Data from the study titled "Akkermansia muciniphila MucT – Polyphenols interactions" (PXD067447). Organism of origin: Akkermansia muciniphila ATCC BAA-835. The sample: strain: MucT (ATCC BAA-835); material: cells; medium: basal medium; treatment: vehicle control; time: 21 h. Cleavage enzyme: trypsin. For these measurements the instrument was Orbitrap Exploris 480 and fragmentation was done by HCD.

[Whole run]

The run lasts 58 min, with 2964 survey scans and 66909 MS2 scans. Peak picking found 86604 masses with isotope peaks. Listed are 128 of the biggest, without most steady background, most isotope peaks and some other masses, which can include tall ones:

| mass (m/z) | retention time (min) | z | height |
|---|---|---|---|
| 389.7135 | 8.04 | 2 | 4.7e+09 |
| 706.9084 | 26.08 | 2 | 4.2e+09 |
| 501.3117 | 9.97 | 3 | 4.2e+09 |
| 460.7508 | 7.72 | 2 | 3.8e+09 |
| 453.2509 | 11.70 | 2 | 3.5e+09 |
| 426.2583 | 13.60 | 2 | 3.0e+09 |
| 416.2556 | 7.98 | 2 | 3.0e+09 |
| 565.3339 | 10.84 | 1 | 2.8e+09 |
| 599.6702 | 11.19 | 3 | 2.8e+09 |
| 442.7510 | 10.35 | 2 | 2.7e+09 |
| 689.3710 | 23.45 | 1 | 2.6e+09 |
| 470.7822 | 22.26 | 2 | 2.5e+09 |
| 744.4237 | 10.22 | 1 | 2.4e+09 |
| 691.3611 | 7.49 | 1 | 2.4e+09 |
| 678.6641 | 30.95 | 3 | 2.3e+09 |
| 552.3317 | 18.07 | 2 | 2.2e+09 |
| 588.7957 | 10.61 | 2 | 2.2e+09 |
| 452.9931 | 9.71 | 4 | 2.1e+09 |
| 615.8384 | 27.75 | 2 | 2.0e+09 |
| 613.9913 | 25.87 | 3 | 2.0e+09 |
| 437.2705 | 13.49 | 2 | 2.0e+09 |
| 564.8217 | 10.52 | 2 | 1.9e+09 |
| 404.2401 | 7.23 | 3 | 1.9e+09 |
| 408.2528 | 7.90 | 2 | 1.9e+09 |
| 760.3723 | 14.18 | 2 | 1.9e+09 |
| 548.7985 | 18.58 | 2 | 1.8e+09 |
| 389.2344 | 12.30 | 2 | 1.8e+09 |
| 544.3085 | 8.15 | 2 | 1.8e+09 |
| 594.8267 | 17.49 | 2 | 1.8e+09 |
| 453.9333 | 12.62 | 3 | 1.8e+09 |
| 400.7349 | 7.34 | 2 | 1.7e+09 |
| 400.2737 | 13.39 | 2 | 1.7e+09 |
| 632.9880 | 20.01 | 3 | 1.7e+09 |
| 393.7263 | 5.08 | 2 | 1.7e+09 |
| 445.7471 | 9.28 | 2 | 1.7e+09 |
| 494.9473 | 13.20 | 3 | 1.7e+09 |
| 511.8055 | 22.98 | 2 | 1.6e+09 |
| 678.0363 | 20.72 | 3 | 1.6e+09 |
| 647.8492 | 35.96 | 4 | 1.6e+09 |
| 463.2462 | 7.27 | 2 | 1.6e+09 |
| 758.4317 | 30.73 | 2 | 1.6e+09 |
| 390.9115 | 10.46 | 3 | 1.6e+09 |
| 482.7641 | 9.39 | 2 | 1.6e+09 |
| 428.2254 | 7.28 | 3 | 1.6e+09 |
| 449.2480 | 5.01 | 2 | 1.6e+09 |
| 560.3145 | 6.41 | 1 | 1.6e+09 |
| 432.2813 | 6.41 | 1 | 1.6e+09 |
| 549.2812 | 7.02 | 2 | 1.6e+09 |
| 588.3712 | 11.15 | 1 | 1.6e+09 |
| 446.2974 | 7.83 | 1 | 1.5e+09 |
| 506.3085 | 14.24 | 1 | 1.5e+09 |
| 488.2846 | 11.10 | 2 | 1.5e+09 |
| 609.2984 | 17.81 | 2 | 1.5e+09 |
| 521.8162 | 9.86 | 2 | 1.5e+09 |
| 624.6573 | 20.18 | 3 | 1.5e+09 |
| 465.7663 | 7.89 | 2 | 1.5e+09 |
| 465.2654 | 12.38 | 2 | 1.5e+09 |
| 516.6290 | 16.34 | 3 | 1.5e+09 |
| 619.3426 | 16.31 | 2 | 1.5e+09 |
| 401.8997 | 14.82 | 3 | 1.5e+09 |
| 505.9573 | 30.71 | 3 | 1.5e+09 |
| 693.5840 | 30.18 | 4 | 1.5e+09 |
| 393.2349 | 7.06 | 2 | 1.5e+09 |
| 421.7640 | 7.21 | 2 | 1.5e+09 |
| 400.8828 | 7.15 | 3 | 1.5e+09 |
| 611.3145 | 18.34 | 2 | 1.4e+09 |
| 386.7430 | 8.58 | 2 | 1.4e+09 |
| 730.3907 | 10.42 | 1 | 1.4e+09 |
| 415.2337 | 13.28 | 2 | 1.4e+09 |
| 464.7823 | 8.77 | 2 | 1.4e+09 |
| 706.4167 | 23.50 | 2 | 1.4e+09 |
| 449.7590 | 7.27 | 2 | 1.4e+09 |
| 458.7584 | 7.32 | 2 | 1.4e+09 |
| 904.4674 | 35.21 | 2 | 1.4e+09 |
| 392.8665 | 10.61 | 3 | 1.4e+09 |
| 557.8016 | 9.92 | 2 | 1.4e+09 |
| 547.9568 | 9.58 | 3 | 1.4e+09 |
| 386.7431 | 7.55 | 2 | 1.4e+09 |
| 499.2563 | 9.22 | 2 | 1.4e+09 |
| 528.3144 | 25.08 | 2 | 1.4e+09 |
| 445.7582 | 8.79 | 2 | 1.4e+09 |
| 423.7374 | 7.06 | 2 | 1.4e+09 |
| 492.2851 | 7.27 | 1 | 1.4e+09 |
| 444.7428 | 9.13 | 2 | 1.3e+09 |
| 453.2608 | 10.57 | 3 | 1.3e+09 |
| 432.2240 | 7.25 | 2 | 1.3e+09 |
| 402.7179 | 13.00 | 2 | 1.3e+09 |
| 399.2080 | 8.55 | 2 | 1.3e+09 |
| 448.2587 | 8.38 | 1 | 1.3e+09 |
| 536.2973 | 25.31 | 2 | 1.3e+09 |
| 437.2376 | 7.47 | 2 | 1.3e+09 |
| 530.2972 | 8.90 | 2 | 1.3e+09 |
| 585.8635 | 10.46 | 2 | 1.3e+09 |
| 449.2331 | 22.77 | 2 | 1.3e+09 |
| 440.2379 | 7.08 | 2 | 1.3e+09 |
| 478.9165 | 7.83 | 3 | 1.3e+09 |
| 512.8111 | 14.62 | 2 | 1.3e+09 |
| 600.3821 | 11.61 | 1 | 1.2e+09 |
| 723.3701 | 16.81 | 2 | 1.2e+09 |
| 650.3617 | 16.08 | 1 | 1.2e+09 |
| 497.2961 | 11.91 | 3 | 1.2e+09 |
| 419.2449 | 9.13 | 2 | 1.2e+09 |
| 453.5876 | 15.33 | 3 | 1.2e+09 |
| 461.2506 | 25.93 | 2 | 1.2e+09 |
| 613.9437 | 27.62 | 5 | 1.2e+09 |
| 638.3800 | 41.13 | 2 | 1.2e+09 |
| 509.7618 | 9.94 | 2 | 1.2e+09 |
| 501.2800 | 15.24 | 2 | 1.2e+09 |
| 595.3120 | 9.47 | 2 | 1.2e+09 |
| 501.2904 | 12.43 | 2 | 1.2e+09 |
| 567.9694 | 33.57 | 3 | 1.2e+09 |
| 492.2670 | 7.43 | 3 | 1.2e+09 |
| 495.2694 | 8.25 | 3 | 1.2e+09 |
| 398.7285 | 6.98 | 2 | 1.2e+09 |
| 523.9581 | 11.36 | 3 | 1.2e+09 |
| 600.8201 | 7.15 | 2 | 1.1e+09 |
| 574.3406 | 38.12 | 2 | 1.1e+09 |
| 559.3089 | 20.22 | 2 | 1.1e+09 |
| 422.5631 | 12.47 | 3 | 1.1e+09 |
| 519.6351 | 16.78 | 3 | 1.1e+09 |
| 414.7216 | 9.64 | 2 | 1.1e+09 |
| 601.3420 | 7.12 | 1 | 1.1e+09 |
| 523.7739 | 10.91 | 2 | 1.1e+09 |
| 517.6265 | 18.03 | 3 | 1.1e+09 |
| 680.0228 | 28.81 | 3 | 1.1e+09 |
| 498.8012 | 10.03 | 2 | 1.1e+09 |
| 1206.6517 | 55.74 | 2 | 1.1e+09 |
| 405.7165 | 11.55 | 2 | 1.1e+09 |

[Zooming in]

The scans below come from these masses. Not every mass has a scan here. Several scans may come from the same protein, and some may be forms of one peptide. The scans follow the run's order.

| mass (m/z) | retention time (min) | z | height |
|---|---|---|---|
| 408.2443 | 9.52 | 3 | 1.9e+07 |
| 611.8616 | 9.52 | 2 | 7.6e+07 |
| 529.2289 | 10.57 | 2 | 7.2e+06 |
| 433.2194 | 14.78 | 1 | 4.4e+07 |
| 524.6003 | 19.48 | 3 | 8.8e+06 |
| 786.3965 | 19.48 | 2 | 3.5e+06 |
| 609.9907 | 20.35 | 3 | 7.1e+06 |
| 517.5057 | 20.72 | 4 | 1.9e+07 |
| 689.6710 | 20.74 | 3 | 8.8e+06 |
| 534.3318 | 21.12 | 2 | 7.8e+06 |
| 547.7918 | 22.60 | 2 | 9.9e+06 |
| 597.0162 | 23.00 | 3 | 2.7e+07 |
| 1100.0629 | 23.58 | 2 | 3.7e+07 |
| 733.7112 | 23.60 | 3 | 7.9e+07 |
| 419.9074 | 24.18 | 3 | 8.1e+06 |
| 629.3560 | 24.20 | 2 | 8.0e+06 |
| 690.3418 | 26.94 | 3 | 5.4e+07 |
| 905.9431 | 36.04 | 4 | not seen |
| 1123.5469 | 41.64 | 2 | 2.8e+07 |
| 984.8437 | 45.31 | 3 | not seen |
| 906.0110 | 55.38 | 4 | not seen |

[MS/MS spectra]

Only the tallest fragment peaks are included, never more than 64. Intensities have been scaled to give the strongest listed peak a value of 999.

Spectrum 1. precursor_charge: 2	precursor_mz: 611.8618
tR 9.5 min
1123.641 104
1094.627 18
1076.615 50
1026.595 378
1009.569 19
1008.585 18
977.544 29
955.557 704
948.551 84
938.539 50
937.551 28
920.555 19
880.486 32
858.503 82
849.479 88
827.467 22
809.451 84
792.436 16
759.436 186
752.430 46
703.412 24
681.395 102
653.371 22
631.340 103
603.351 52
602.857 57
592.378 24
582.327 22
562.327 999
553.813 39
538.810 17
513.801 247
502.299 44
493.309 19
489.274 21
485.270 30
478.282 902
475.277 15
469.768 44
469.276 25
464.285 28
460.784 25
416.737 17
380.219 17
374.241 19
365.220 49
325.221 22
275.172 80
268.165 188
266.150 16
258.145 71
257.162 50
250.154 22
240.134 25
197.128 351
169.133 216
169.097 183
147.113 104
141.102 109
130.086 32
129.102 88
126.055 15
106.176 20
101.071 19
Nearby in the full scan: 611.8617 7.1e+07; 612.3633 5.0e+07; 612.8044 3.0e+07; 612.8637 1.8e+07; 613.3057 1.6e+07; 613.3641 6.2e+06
Sequence: VPAPVKEQVQK
Chance of being right: 99%
Protein: Putative beta-lactamase-inhibitor-like PepSY-like domain-containing protein (Amuc_0895, B2UQJ3)
Assignments: y10++ (562.327), y8++ (478.282), y8 (955.557), y9 (1026.595), b2 (197.128), y9++ (513.801), a2 (169.133), b3 (268.165), y6 (759.436), internal-PA (169.097), internal-PA-CO (141.102), y1 (147.113), y10 (1123.641), y5 (631.340), internal-PVKEQV (681.395), b8 (849.479), y1-H2O (129.102), b9 (948.551), y7 (858.503), y2 (275.172), y2-NH3 (258.145), p-H2O++ (602.857), p-NH3++ (603.351), y2-H2O (257.162), b10 (1076.615), y8-NH3 (938.539), b4 (365.220), y8-NH3++ (469.768), y4 (502.299), y10-NH3++ (553.813), y1-NH3 (130.086), y4-NH3 (485.270), b5 (464.285), y8-H2O (937.551), y8-H2O++ (469.276), b6 (592.378), b7-H2O (703.412), b3-H2O (250.154), internal-PVK (325.221), internal-PVKEQ (582.327), immonium Q (101.071), a9 (920.555), y3 (374.241), y9-NH3 (1009.569), y9-H2O (1008.585), y6++ (380.219), b8-NH3++ (416.737), b10++ (538.810), internal-PAP (266.150)

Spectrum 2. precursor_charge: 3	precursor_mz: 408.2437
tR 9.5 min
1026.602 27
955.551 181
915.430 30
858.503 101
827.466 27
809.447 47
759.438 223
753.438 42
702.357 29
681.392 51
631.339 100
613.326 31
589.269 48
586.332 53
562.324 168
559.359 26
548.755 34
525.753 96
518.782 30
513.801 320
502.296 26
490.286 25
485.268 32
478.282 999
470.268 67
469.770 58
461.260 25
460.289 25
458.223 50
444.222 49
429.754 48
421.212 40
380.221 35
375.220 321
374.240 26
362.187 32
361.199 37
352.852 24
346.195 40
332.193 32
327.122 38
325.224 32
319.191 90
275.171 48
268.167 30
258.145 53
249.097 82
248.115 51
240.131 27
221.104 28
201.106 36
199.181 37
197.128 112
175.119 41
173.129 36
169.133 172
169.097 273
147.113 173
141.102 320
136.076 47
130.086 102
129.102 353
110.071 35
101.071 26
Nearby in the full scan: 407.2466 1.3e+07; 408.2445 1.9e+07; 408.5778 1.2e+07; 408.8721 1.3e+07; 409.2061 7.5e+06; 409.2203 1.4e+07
Same neutral mass as scan 1, in a different charge state and at about the same time. Shared peaks include scan 1's y6, y6++, y7, y8, y8++, y9, y9++ and y10++.
Sequence: VPAPVKEQVQK
Chance of being right: 99%
Protein: Putative beta-lactamase-inhibitor-like PepSY-like domain-containing protein (Amuc_0895, B2UQJ3)
Assignments: y8++ (478.282), y1-H2O (129.102), y10+++ (375.220), internal-PA-CO (141.102), y9++ (513.801), internal-PA (169.097), y6 (759.438), y8 (955.551), y1 (147.113), a2 (169.133), y10++ (562.324), b2 (197.128), y1-NH3 (130.086), y7 (858.503), y5 (631.339), y8+++ (319.191), y8-NH3++ iso1 (470.268), y8-NH3++ (469.770), y2-NH3 (258.145), internal-PVKEQV (681.392), y2 (275.171), y7++ (429.754), y6++ (380.221), y4-NH3 (485.268), internal-PVK (325.224), y5-H2O (613.326), b3 (268.167), y9 (1026.602), immonium Q (101.071), y3 (374.240), y4 (502.296)

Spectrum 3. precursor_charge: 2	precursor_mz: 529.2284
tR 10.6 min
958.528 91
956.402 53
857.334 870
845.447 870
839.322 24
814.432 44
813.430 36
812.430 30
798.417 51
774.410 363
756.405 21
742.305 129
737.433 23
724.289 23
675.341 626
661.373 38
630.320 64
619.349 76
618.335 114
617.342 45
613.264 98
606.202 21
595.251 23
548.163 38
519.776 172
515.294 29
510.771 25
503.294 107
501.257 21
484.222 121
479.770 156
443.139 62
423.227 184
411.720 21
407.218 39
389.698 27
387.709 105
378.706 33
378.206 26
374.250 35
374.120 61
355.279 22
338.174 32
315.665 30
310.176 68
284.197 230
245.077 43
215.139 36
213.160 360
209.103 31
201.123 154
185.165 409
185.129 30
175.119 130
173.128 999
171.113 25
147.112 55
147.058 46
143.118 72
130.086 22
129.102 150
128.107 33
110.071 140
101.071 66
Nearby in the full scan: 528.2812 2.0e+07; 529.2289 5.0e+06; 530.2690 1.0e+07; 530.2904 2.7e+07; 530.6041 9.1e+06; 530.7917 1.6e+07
Sequence: unknown
A peptide near this m/z would explain some peaks: VLAVGDEAKR/2 at m/z 529.30, with y1 (175.119), b2 (213.160), b3 (284.197), y3 (374.250), y4 (503.294), y6 (675.341), y7 (774.410), y8 (845.447), y9 (958.528)

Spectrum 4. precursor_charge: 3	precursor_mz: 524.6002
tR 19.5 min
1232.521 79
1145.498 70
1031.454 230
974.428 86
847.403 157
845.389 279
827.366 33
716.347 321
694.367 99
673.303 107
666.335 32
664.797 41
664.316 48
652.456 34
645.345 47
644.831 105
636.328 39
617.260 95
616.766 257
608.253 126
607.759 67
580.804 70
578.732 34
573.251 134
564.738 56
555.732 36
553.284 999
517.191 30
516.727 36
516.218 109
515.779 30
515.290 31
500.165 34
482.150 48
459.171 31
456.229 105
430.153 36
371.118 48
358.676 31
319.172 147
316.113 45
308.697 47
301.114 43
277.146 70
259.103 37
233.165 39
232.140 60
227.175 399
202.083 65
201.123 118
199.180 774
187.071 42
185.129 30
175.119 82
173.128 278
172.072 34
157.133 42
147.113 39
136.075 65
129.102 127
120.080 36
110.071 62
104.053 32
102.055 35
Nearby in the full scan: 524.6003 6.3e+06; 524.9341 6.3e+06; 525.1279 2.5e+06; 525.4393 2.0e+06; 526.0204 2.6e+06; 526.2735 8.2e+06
Sequence: LLLSNGEEYPHSGR
Chance of being right: 99%
Protein: Efflux transporter, RND family, MFP subunit (Amuc_0889, B2UQI7)
Assignments: y5 (553.284), a2 (199.180), b2 (227.175), y6 (716.347), y7 (845.389), internal-LS-CO (173.128), y11++ (616.766), y9 (1031.454), y3 (319.172), y10++ (573.251), y11-NH3++ (608.253), internal-LS (201.123), y12++ (673.303), y4 (456.229), y8 (974.428), y1 (175.119), y11 (1232.521), y5++ (277.146), y10 (1145.498), y11-H2O++ (607.759), internal-SN (202.083), immonium Y (136.075), immonium H (110.071), y2 (232.140), y10-NH3++ (564.738), internal-GEE (316.113), internal-NGE (301.114), internal-GE (187.071), y12-NH3++ (664.797), internal-SNG (259.103), internal-NGEE (430.153), immonium E (102.055), internal-NG (172.072), y6++ (358.676)

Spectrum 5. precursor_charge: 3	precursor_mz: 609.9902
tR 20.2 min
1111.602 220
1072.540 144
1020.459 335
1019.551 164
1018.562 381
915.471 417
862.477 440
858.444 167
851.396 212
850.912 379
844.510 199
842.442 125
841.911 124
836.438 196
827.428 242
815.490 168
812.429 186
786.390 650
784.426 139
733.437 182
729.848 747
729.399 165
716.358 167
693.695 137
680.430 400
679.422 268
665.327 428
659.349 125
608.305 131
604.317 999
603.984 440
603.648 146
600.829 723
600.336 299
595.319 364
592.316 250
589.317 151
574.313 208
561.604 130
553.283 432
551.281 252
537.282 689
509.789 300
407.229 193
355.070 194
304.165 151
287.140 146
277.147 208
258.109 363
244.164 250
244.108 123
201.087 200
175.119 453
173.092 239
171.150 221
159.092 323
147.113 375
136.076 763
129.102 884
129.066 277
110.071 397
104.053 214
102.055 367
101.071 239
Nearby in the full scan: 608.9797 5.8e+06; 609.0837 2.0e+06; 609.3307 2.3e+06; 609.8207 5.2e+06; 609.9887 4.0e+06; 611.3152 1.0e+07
Sequence: VRLLLSNGEEYPHSGR picked at isotope +1
Chance of being right: 30%
Protein: Efflux transporter, RND family, MFP subunit (Amuc_0889, B2UQI7), if the peptide is right
Assignments: p-NH3+++ iso1 (604.317), immonium Y (136.076), y13++ (729.848), y14++ (786.390), y1 (175.119), p-NH3+++ (603.984), y5 (553.283), immonium H (110.071), immonium E (102.055), b10 (1111.602), y5++ (277.147), y6 (716.358), p-H2O+++ (603.648)

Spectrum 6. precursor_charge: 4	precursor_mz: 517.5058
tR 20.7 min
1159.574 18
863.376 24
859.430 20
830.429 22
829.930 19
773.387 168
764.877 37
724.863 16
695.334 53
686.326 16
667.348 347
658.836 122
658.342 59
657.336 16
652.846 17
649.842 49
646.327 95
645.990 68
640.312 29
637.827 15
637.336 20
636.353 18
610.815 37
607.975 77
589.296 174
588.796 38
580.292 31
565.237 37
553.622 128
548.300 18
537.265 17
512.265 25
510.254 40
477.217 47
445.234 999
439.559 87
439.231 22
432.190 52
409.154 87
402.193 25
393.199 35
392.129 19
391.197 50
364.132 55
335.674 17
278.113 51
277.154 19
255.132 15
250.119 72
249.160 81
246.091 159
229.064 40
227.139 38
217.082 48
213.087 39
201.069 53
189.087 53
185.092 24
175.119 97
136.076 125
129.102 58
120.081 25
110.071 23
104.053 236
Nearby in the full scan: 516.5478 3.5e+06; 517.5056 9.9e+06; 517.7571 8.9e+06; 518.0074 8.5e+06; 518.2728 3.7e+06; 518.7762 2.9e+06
Sequence: MNYLPDPGRYSHAAYRR
Chance of being right: 99%
Protein: Aldo/keto reductase (Amuc_1527, B2ULG1)
Assignments: y11+++ (445.234), y11++ (667.348), immonium M (104.053), y13++ (773.387), b2 (246.091), y14+++ (553.622), immonium Y (136.076), y11-NH3++ (658.836), y1 (175.119), y16+++ iso1 (646.327), b3 (409.154), internal-YL-CO (249.160), y15+++ (607.975), internal-NY-CO (250.119), y16+++ (645.990), y11-H2O++ (658.342), internal-NY (278.113), internal-NYL (391.197), b2-NH3 (229.064), internal-PD (213.087), y13-NH3++ (764.877), y8++ (512.265), internal-PD-CO (185.092), immonium H (110.071), y14++ iso1 (830.429), y14++ (829.930), internal-YL (277.154), b3-NH3 (392.129), y5 (636.353), internal-PDPGRY (686.326), y12++ (724.863)

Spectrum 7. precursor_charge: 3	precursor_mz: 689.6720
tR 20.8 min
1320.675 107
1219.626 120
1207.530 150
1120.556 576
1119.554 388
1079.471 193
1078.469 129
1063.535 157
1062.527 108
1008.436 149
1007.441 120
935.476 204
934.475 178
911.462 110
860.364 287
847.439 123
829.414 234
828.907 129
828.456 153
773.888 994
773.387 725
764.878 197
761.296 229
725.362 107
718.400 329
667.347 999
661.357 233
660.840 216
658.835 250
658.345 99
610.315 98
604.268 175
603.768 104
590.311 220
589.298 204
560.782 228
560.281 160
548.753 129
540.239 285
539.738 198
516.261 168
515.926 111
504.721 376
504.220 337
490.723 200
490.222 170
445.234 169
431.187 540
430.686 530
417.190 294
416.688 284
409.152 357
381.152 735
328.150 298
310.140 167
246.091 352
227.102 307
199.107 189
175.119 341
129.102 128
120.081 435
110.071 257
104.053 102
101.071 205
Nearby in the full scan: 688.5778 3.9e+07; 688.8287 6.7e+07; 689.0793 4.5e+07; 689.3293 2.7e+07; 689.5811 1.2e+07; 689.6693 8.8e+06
Same neutral mass as scan 6, in a different charge state and at about the same time. The peaks in common include scan 6's b2, b3, y1, y11++ and y13++.
Sequence: MNYLPDPGRYSHAAYRR
Chance of being right: 90%
Protein: Aldo/keto reductase (Amuc_1527, B2ULG1)
Assignments: y11++ (667.347), y13++ iso1 (773.888), y13++ (773.387), b3 (409.152), b2 (246.091), y1 (175.119), immonium H (110.071), y11-NH3++ (658.835), y9++ (590.311), y13-NH3++ (764.878), internal-PDP (310.140), y15++ (911.462), immonium M (104.053), y11-H2O++ (658.345)
Further peaks fit a co-eluting peptide: HEQHGGDVFAQPETVGGASEGPFNKR/4 at m/z 688.58, with y6 (718.400), b7 (761.296), y7 (847.439), b8 (860.364), y8 (934.475), y10 (1062.527), b10 (1078.469), y11 (1119.554)

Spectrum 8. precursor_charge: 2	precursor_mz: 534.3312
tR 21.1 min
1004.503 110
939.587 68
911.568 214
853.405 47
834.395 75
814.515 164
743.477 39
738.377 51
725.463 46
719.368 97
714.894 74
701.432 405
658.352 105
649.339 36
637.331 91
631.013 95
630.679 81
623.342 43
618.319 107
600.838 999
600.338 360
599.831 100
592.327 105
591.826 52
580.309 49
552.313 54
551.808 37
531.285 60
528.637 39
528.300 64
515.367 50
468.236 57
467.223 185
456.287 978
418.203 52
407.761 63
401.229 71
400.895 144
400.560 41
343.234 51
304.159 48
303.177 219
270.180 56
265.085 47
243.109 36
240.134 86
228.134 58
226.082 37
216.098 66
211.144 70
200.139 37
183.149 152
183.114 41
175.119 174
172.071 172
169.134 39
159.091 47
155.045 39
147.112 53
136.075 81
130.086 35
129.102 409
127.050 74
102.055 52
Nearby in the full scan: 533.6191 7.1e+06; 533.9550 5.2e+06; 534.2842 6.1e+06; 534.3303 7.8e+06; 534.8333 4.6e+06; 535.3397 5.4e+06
Sequence: GVPLGEIKVR
Chance of being right: 99%
Protein: Efflux transporter, RND family, MFP subunit (Amuc_0889, B2UQI7)
Assignments: y8++ (456.287), a2 (129.102), y6 (701.432), y8 (911.568), y1 (175.119), y7 (814.515), y7++ (407.761), immonium E (102.055), y4 (515.367)
Further peaks fit a co-eluting peptide: INQKLGLDTSLDQR/3 at m/z 534.29, with b2 (228.134), y2 (303.177), y3 (418.203), y4 (531.285), y5 (618.319), y6 (719.368), y7 (834.395), y9 (1004.503)

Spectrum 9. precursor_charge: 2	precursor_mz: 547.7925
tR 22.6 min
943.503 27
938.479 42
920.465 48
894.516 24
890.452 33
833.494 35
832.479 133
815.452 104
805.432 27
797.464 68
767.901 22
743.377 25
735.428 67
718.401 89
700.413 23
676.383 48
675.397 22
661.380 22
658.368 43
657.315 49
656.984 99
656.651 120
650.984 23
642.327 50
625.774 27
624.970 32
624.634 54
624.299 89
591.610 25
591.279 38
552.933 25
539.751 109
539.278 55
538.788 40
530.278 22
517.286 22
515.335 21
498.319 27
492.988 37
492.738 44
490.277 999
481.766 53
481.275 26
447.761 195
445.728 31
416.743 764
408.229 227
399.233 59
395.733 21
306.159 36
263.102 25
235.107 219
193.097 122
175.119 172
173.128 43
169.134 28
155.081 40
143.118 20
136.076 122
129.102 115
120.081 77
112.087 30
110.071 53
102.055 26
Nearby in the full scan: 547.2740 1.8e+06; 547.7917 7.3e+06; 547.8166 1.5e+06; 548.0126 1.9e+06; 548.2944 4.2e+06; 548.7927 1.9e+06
Sequence: DFPGYALRR
Chance of being right: 98%
Protein: Putative beta-lactamase-inhibitor-like PepSY-like domain-containing protein (Amuc_0895, B2UQJ3)
Assignments: y8++ (490.277), y7++ (416.743), y7-NH3++ (408.229), a2 (235.107), y1 (175.119), y7 (832.479), immonium Y (136.076), y7-NH3 (815.452), y6-NH3 (718.401), immonium F (120.081), y6 (735.428), p-NH3++ (539.278), y8-NH3++ (481.766), b8 (920.465), internal-PGYALR (658.368), internal-PG (155.081), p-H2O++ (538.788), immonium R-NH3 (112.087), y4-NH3 (498.319), b2 (263.102), y5-NH3 (661.380), y4 (515.335)

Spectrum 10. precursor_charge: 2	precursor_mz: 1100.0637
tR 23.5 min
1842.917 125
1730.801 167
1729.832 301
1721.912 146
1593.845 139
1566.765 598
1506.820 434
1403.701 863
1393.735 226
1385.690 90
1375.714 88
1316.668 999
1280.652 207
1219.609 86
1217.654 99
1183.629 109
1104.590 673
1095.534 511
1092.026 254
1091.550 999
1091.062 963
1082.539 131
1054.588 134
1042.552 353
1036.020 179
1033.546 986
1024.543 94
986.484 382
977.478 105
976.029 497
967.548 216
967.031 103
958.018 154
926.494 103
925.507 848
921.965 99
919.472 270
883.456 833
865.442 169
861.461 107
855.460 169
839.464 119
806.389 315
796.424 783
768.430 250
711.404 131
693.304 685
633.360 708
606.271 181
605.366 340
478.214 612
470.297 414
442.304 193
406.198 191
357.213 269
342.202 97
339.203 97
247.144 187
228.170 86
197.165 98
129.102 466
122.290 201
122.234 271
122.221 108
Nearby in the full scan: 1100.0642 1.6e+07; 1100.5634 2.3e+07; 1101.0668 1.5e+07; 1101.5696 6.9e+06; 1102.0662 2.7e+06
Sequence: KVELYYSPDGKLLSQKTDD
Chance of being right: 99%
Protein: Putative beta-lactamase-inhibitor-like PepSY-like domain-containing protein (Amuc_0895, B2UQJ3)
Assignments: p-NH3++ (1091.550), y12 (1316.668), b18++ (1033.546), p-H2O++ (1091.062), y13 (1403.701), b16++ (925.507), b7 (883.456), b6 (796.424), b5 (633.360), y6 (693.304), y10 (1104.590), y4 (478.214), y14 (1566.765), b9 (1095.534), b17++ (976.029), b13 (1506.820), b4 (470.297), y17++ (986.484), a5 (605.366), y7 (806.389), y15 (1729.832), y8 (919.472), b3 (357.213), a6 (768.430), b12 (1393.735), b11 (1280.652), a4 (442.304), internal-ELY (406.198), y5 (606.271), y18++ (1036.020), b7-H2O (865.442), a7 (855.460), b15 (1721.912), b14 (1593.845), y16 (1842.917), b15++ (861.461), y17-H2O++ (977.478), b17-H2O++ (967.031), y16++ (921.965), b3-H2O (339.203), internal-VEL (342.202), b18-H2O++ (1024.543), y13-H2O (1385.690), b12-H2O (1375.714), y11 (1219.609), b2 (228.170)

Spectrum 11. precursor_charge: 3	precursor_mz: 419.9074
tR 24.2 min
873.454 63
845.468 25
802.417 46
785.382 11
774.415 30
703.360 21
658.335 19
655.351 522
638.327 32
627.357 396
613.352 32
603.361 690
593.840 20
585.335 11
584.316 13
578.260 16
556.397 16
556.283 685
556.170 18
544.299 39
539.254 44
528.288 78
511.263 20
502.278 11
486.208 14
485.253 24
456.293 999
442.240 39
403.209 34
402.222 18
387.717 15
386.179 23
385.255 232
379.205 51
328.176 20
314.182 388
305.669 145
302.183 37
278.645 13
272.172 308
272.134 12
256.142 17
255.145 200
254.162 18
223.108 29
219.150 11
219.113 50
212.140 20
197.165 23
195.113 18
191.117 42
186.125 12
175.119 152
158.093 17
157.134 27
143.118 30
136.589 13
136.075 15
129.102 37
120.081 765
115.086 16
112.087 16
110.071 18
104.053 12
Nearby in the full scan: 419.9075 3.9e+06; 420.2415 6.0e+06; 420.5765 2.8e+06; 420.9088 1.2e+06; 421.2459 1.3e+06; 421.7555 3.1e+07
Sequence: AVRDNVFAIPR
Chance of being right: 99%
Protein: Efflux transporter, RND family, MFP subunit (Amuc_0889, B2UQI7)
Assignments: y4 (456.293), immonium F (120.081), y5 (603.361), b5 (556.283), b6 (655.351), a6 (627.357), y2 (272.172), y3 (385.255), y2-NH3 (255.145), y1 (175.119), a5 (528.288), b8 (873.454), internal-FA (219.113), b7 (802.417), b5-NH3 (539.254), internal-FA-CO (191.117), y9++ (544.299), b4 (442.240), y5++ (302.183), b6-NH3 (638.327), a2 (143.118), internal-RDN (386.179), y10++ (593.840), b6++ (328.176), y2-H2O (254.162), y1-NH3 (158.093), immonium R-NH3 (112.087), y2++ (136.589), b5++ (278.645), internal-RD (272.134)

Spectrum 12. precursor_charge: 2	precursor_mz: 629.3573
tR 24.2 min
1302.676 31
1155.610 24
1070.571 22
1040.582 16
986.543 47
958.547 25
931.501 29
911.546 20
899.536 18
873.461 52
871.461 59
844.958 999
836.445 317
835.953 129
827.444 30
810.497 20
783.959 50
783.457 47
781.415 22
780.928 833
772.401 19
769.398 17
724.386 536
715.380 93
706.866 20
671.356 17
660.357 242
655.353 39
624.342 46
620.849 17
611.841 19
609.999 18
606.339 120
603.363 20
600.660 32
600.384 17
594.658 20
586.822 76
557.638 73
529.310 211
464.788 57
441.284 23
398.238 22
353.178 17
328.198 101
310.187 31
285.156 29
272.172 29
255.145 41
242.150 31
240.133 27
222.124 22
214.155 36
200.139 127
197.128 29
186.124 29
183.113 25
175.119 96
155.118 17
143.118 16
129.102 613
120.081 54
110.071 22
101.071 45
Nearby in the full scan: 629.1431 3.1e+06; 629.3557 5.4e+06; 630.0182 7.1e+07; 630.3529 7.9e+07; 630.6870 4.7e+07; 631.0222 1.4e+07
Same neutral mass as scan 11, at another charge and at about the same time. The peaks in common include scan 11's b6, b8, y1, y2 and y5.
Sequence: AVRDNVFAIPR
Chance of being right: 90%
Protein: Efflux transporter, RND family, MFP subunit (Amuc_0889, B2UQI7)
Assignments: y1 (175.119), immonium F (120.081), b8 (873.461), b9 (986.543), y2-NH3 (255.145), b6 (655.353), b3-NH3 (310.187), y2 (272.172), y8 (931.501), a9 (958.547), y9-NH3 (1070.571), y5 (603.363), p-NH3++ (620.849), a2 (143.118)

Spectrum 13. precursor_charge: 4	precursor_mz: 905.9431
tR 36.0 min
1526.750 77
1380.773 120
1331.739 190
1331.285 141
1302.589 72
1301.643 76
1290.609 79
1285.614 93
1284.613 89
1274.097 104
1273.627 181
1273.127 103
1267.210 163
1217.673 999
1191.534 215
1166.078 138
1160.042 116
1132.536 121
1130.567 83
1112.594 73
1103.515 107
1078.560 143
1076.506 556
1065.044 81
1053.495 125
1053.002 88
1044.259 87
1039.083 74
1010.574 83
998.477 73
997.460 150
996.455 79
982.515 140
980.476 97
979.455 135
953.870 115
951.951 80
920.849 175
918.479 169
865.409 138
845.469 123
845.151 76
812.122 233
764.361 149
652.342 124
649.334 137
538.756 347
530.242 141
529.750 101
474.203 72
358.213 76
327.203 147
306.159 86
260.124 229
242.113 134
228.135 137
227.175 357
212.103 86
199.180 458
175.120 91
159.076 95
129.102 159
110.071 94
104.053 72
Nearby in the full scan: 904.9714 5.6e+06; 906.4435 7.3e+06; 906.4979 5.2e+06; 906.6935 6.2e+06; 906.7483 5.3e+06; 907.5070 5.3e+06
Compared with scan 4, this peptide measures about 2048.96 Da heavier. Recurring here: that scan's b2 and y1. Moved by the same mass, divided by the ion's charge: that scan's y5++ to 1301.643 (y23++ here).
Sequence: LLLSNGEEYPHSGRIIFSDMAVDPNTDTIEMR
Chance of being right: 90%
Protein: Efflux transporter, RND family, MFP subunit (Amuc_0889, B2UQI7)
Assignments: y9 (1076.506), a2 (199.180), b2 (227.175), y9++ (538.756), y10 (1191.534), b23++ iso1 (1273.627), y6 (764.361), y9-NH3++ (530.242), y7 (865.409), b21++ (1166.078), y5 (649.334), y8 (979.455), y20-NH3++ (1132.536), b23++ (1273.127), y9-H2O++ (529.750), immonium H (110.071), y1 (175.120), y2 (306.159), internal-PN (212.103), b20++ (1130.567), b19++ (1065.044), y11 (1290.609), y23++ (1301.643), immonium M (104.053)

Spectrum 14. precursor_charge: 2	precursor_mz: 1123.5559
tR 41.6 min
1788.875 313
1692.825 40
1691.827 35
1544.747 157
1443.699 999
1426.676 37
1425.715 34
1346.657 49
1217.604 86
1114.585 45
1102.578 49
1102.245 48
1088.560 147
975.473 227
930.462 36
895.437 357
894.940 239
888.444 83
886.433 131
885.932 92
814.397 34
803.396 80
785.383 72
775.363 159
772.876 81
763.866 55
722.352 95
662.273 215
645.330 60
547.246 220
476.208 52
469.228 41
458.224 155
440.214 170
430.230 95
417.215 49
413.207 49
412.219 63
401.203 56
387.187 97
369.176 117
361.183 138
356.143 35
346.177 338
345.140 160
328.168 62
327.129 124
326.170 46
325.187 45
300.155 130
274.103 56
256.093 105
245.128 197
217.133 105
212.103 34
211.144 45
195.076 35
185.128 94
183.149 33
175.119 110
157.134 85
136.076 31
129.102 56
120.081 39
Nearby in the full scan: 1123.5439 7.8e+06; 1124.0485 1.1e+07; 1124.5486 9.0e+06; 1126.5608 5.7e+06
Sequence: ALDSAPFTPEELSLIDADADR
Chance of being right: 90%
Protein: Aldo/keto reductase (Amuc_1527, B2ULG1)
Assignments: y13 (1443.699), y16++ iso1 (895.437), internal-PFT (346.177), y16 (1788.875), y16++ (894.940), y9 (975.473), y5 (547.246), y6 (662.273), internal-PF (245.128), b5-H2O (440.214), y7 (775.363), y14 (1544.747), b5 (458.224), y10 (1088.560), y3 (361.183), y16-NH3++ (886.433), b3 (300.155), b4-H2O (369.176), y1 (175.119), internal-PF-CO (217.133), internal-DSA-H2O (256.093), b4 (387.187), a5 (430.230), y13++ (722.352), b2 (185.128), y16-H2O++ (885.932), y11 (1217.604), a2 (157.134), y8 (888.444), y14++ (772.876), b8 (803.396), b8-H2O (785.383), internal-PFT-H2O (328.168), internal-DSA (274.103), y14-H2O++ (763.866), y4 (476.208), internal-APFT (417.215), y12 (1346.657), internal-PEEL (469.228), y15 iso1 (1692.825), immonium F (120.081), y13-NH3 (1426.676), y17++ (930.462), internal-PEE (356.143), y15 (1691.827)

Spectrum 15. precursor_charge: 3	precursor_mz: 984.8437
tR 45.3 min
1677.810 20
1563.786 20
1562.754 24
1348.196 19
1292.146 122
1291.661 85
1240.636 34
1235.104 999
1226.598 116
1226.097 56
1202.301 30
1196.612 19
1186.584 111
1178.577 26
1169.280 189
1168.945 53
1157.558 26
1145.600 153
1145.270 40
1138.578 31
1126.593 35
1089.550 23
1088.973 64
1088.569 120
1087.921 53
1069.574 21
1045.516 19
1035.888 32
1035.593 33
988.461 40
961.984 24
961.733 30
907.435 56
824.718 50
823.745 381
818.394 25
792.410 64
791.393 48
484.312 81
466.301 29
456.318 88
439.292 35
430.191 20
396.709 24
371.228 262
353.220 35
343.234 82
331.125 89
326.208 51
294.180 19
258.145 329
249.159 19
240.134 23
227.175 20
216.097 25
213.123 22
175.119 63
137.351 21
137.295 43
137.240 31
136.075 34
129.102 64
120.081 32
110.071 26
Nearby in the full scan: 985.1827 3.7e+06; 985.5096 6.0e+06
Sequence: SGLLLPPVSLGLWHNFGAADDFENARR
Chance of being right: 90%
Protein: Aldo/keto reductase (Amuc_1527, B2ULG1)
Assignments: y22++ (1235.104), b3 (258.145), b4 (371.228), y22-NH3++ (1226.598), y21++ (1186.584), a5 (456.318), a4 (343.234), b5 (484.312), y6 (792.410), y1 (175.119), y7 (907.435), y22-H2O++ (1226.097), y17++ (988.461), b4-H2O (353.220), immonium F (120.081), b5-H2O (466.301), immonium H (110.071), y6++ (396.709), b3-H2O (240.134), internal-LL (227.175), y24++ (1348.196), internal-PPV (294.180)

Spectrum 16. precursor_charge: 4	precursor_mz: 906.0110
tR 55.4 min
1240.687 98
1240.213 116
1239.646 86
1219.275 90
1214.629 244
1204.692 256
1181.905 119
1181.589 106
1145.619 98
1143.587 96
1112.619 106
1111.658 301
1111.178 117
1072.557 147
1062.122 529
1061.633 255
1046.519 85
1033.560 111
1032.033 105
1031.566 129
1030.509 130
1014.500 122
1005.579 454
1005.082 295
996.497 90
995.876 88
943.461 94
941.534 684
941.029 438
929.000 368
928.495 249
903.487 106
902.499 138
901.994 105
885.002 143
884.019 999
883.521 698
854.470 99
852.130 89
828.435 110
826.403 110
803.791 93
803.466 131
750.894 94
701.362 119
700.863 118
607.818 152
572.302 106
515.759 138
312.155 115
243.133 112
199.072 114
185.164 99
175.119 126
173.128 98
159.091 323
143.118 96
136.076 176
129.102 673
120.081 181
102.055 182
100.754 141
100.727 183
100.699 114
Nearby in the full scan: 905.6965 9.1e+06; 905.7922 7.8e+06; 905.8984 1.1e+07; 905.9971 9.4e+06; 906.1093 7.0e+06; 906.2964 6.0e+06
Sequence: SRGQSLAQMALAWVLKDPVVTTALIGASRPSQIR
Chance of being right: 90%
Protein: Aldo/keto reductase (Amuc_1527, B2ULG1)
Assignments: y17++ iso1 (884.019), y17++ (883.521), y18++ iso1 (941.534), y19++ iso1 (1005.579), y18++ (941.029), b17++ iso1 (929.000), immonium W (159.091), y19++ (1005.082), y20++ (1061.633), b17++ (928.495), b12 (1214.629), b12++ (607.818), b10++ (515.759), b10 (1030.509), y1 (175.119), b13++ iso1 (701.362), b13++ (700.863), internal-DPV (312.155), b8 (828.435), b11++ (572.302), b11 (1143.587)

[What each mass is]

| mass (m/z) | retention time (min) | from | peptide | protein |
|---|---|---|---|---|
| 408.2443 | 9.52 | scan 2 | VPAPVKEQVQK | Putative beta-lactamase-inhibitor-like PepSY-like domain-containing protein (B2UQJ3) |
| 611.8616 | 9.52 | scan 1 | VPAPVKEQVQK | Putative beta-lactamase-inhibitor-like PepSY-like domain-containing protein (B2UQJ3) |
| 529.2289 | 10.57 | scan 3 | not assigned | - |
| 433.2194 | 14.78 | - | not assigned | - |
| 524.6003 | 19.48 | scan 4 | LLLSNGEEYPHSGR | Efflux transporter, RND family, MFP subunit (B2UQI7) |
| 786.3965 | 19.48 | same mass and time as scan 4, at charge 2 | LLLSNGEEYPHSGR | Efflux transporter, RND family, MFP subunit (B2UQI7) |
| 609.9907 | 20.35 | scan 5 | VRLLLSNGEEYPHSGR picked at isotope +1 (only a guess) | Efflux transporter, RND family, MFP subunit (B2UQI7), if the peptide is right |
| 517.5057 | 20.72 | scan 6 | MNYLPDPGRYSHAAYRR | Aldo/keto reductase (B2ULG1) |
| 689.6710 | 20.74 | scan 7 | MNYLPDPGRYSHAAYRR | Aldo/keto reductase (B2ULG1) |
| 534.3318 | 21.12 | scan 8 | GVPLGEIKVR | Efflux transporter, RND family, MFP subunit (B2UQI7) |
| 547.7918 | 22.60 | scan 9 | DFPGYALRR | Putative beta-lactamase-inhibitor-like PepSY-like domain-containing protein (B2UQJ3) |
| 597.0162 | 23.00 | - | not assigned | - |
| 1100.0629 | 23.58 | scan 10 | KVELYYSPDGKLLSQKTDD | Putative beta-lactamase-inhibitor-like PepSY-like domain-containing protein (B2UQJ3) |
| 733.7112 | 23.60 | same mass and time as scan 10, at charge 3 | KVELYYSPDGKLLSQKTDD | Putative beta-lactamase-inhibitor-like PepSY-like domain-containing protein (B2UQJ3) |
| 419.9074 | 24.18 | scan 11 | AVRDNVFAIPR | Efflux transporter, RND family, MFP subunit (B2UQI7) |
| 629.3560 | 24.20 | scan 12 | AVRDNVFAIPR | Efflux transporter, RND family, MFP subunit (B2UQI7) |
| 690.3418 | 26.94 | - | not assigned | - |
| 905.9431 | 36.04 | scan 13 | LLLSNGEEYPHSGRIIFSDMAVDPNTDTIEMR | Efflux transporter, RND family, MFP subunit (B2UQI7) |
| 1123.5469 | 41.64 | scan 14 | ALDSAPFTPEELSLIDADADR | Aldo/keto reductase (B2ULG1) |
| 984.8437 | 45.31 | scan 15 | SGLLLPPVSLGLWHNFGAADDFENARR | Aldo/keto reductase (B2ULG1) |
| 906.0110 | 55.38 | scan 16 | SRGQSLAQMALAWVLKDPVVTTALIGASRPSQIR | Aldo/keto reductase (B2ULG1) |

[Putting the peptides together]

- Scans 1, 2, 9 and 10: 3 peptides of Putative beta-lactamase-inhibitor-like PepSY-like domain-containing protein (Amuc_0895, B2UQJ3). These scans cover residues 28-38, 101-109 and 134-152 of its 152 residues.
- Scans 4, 8, 11, 12 and 13: 4 peptides of Efflux transporter, RND family, MFP subunit (Amuc_0889, B2UQI7). These scans cover residues 235-276 and 299-309 of its 384 residues. Scan 5 may belong here too.
- Scans 6, 7, 14, 15 and 16: 4 peptides of Aldo/keto reductase (Amuc_1527, B2ULG1). These scans cover residues 1-17, 21-47, 271-304 and 309-329 of its 329 residues.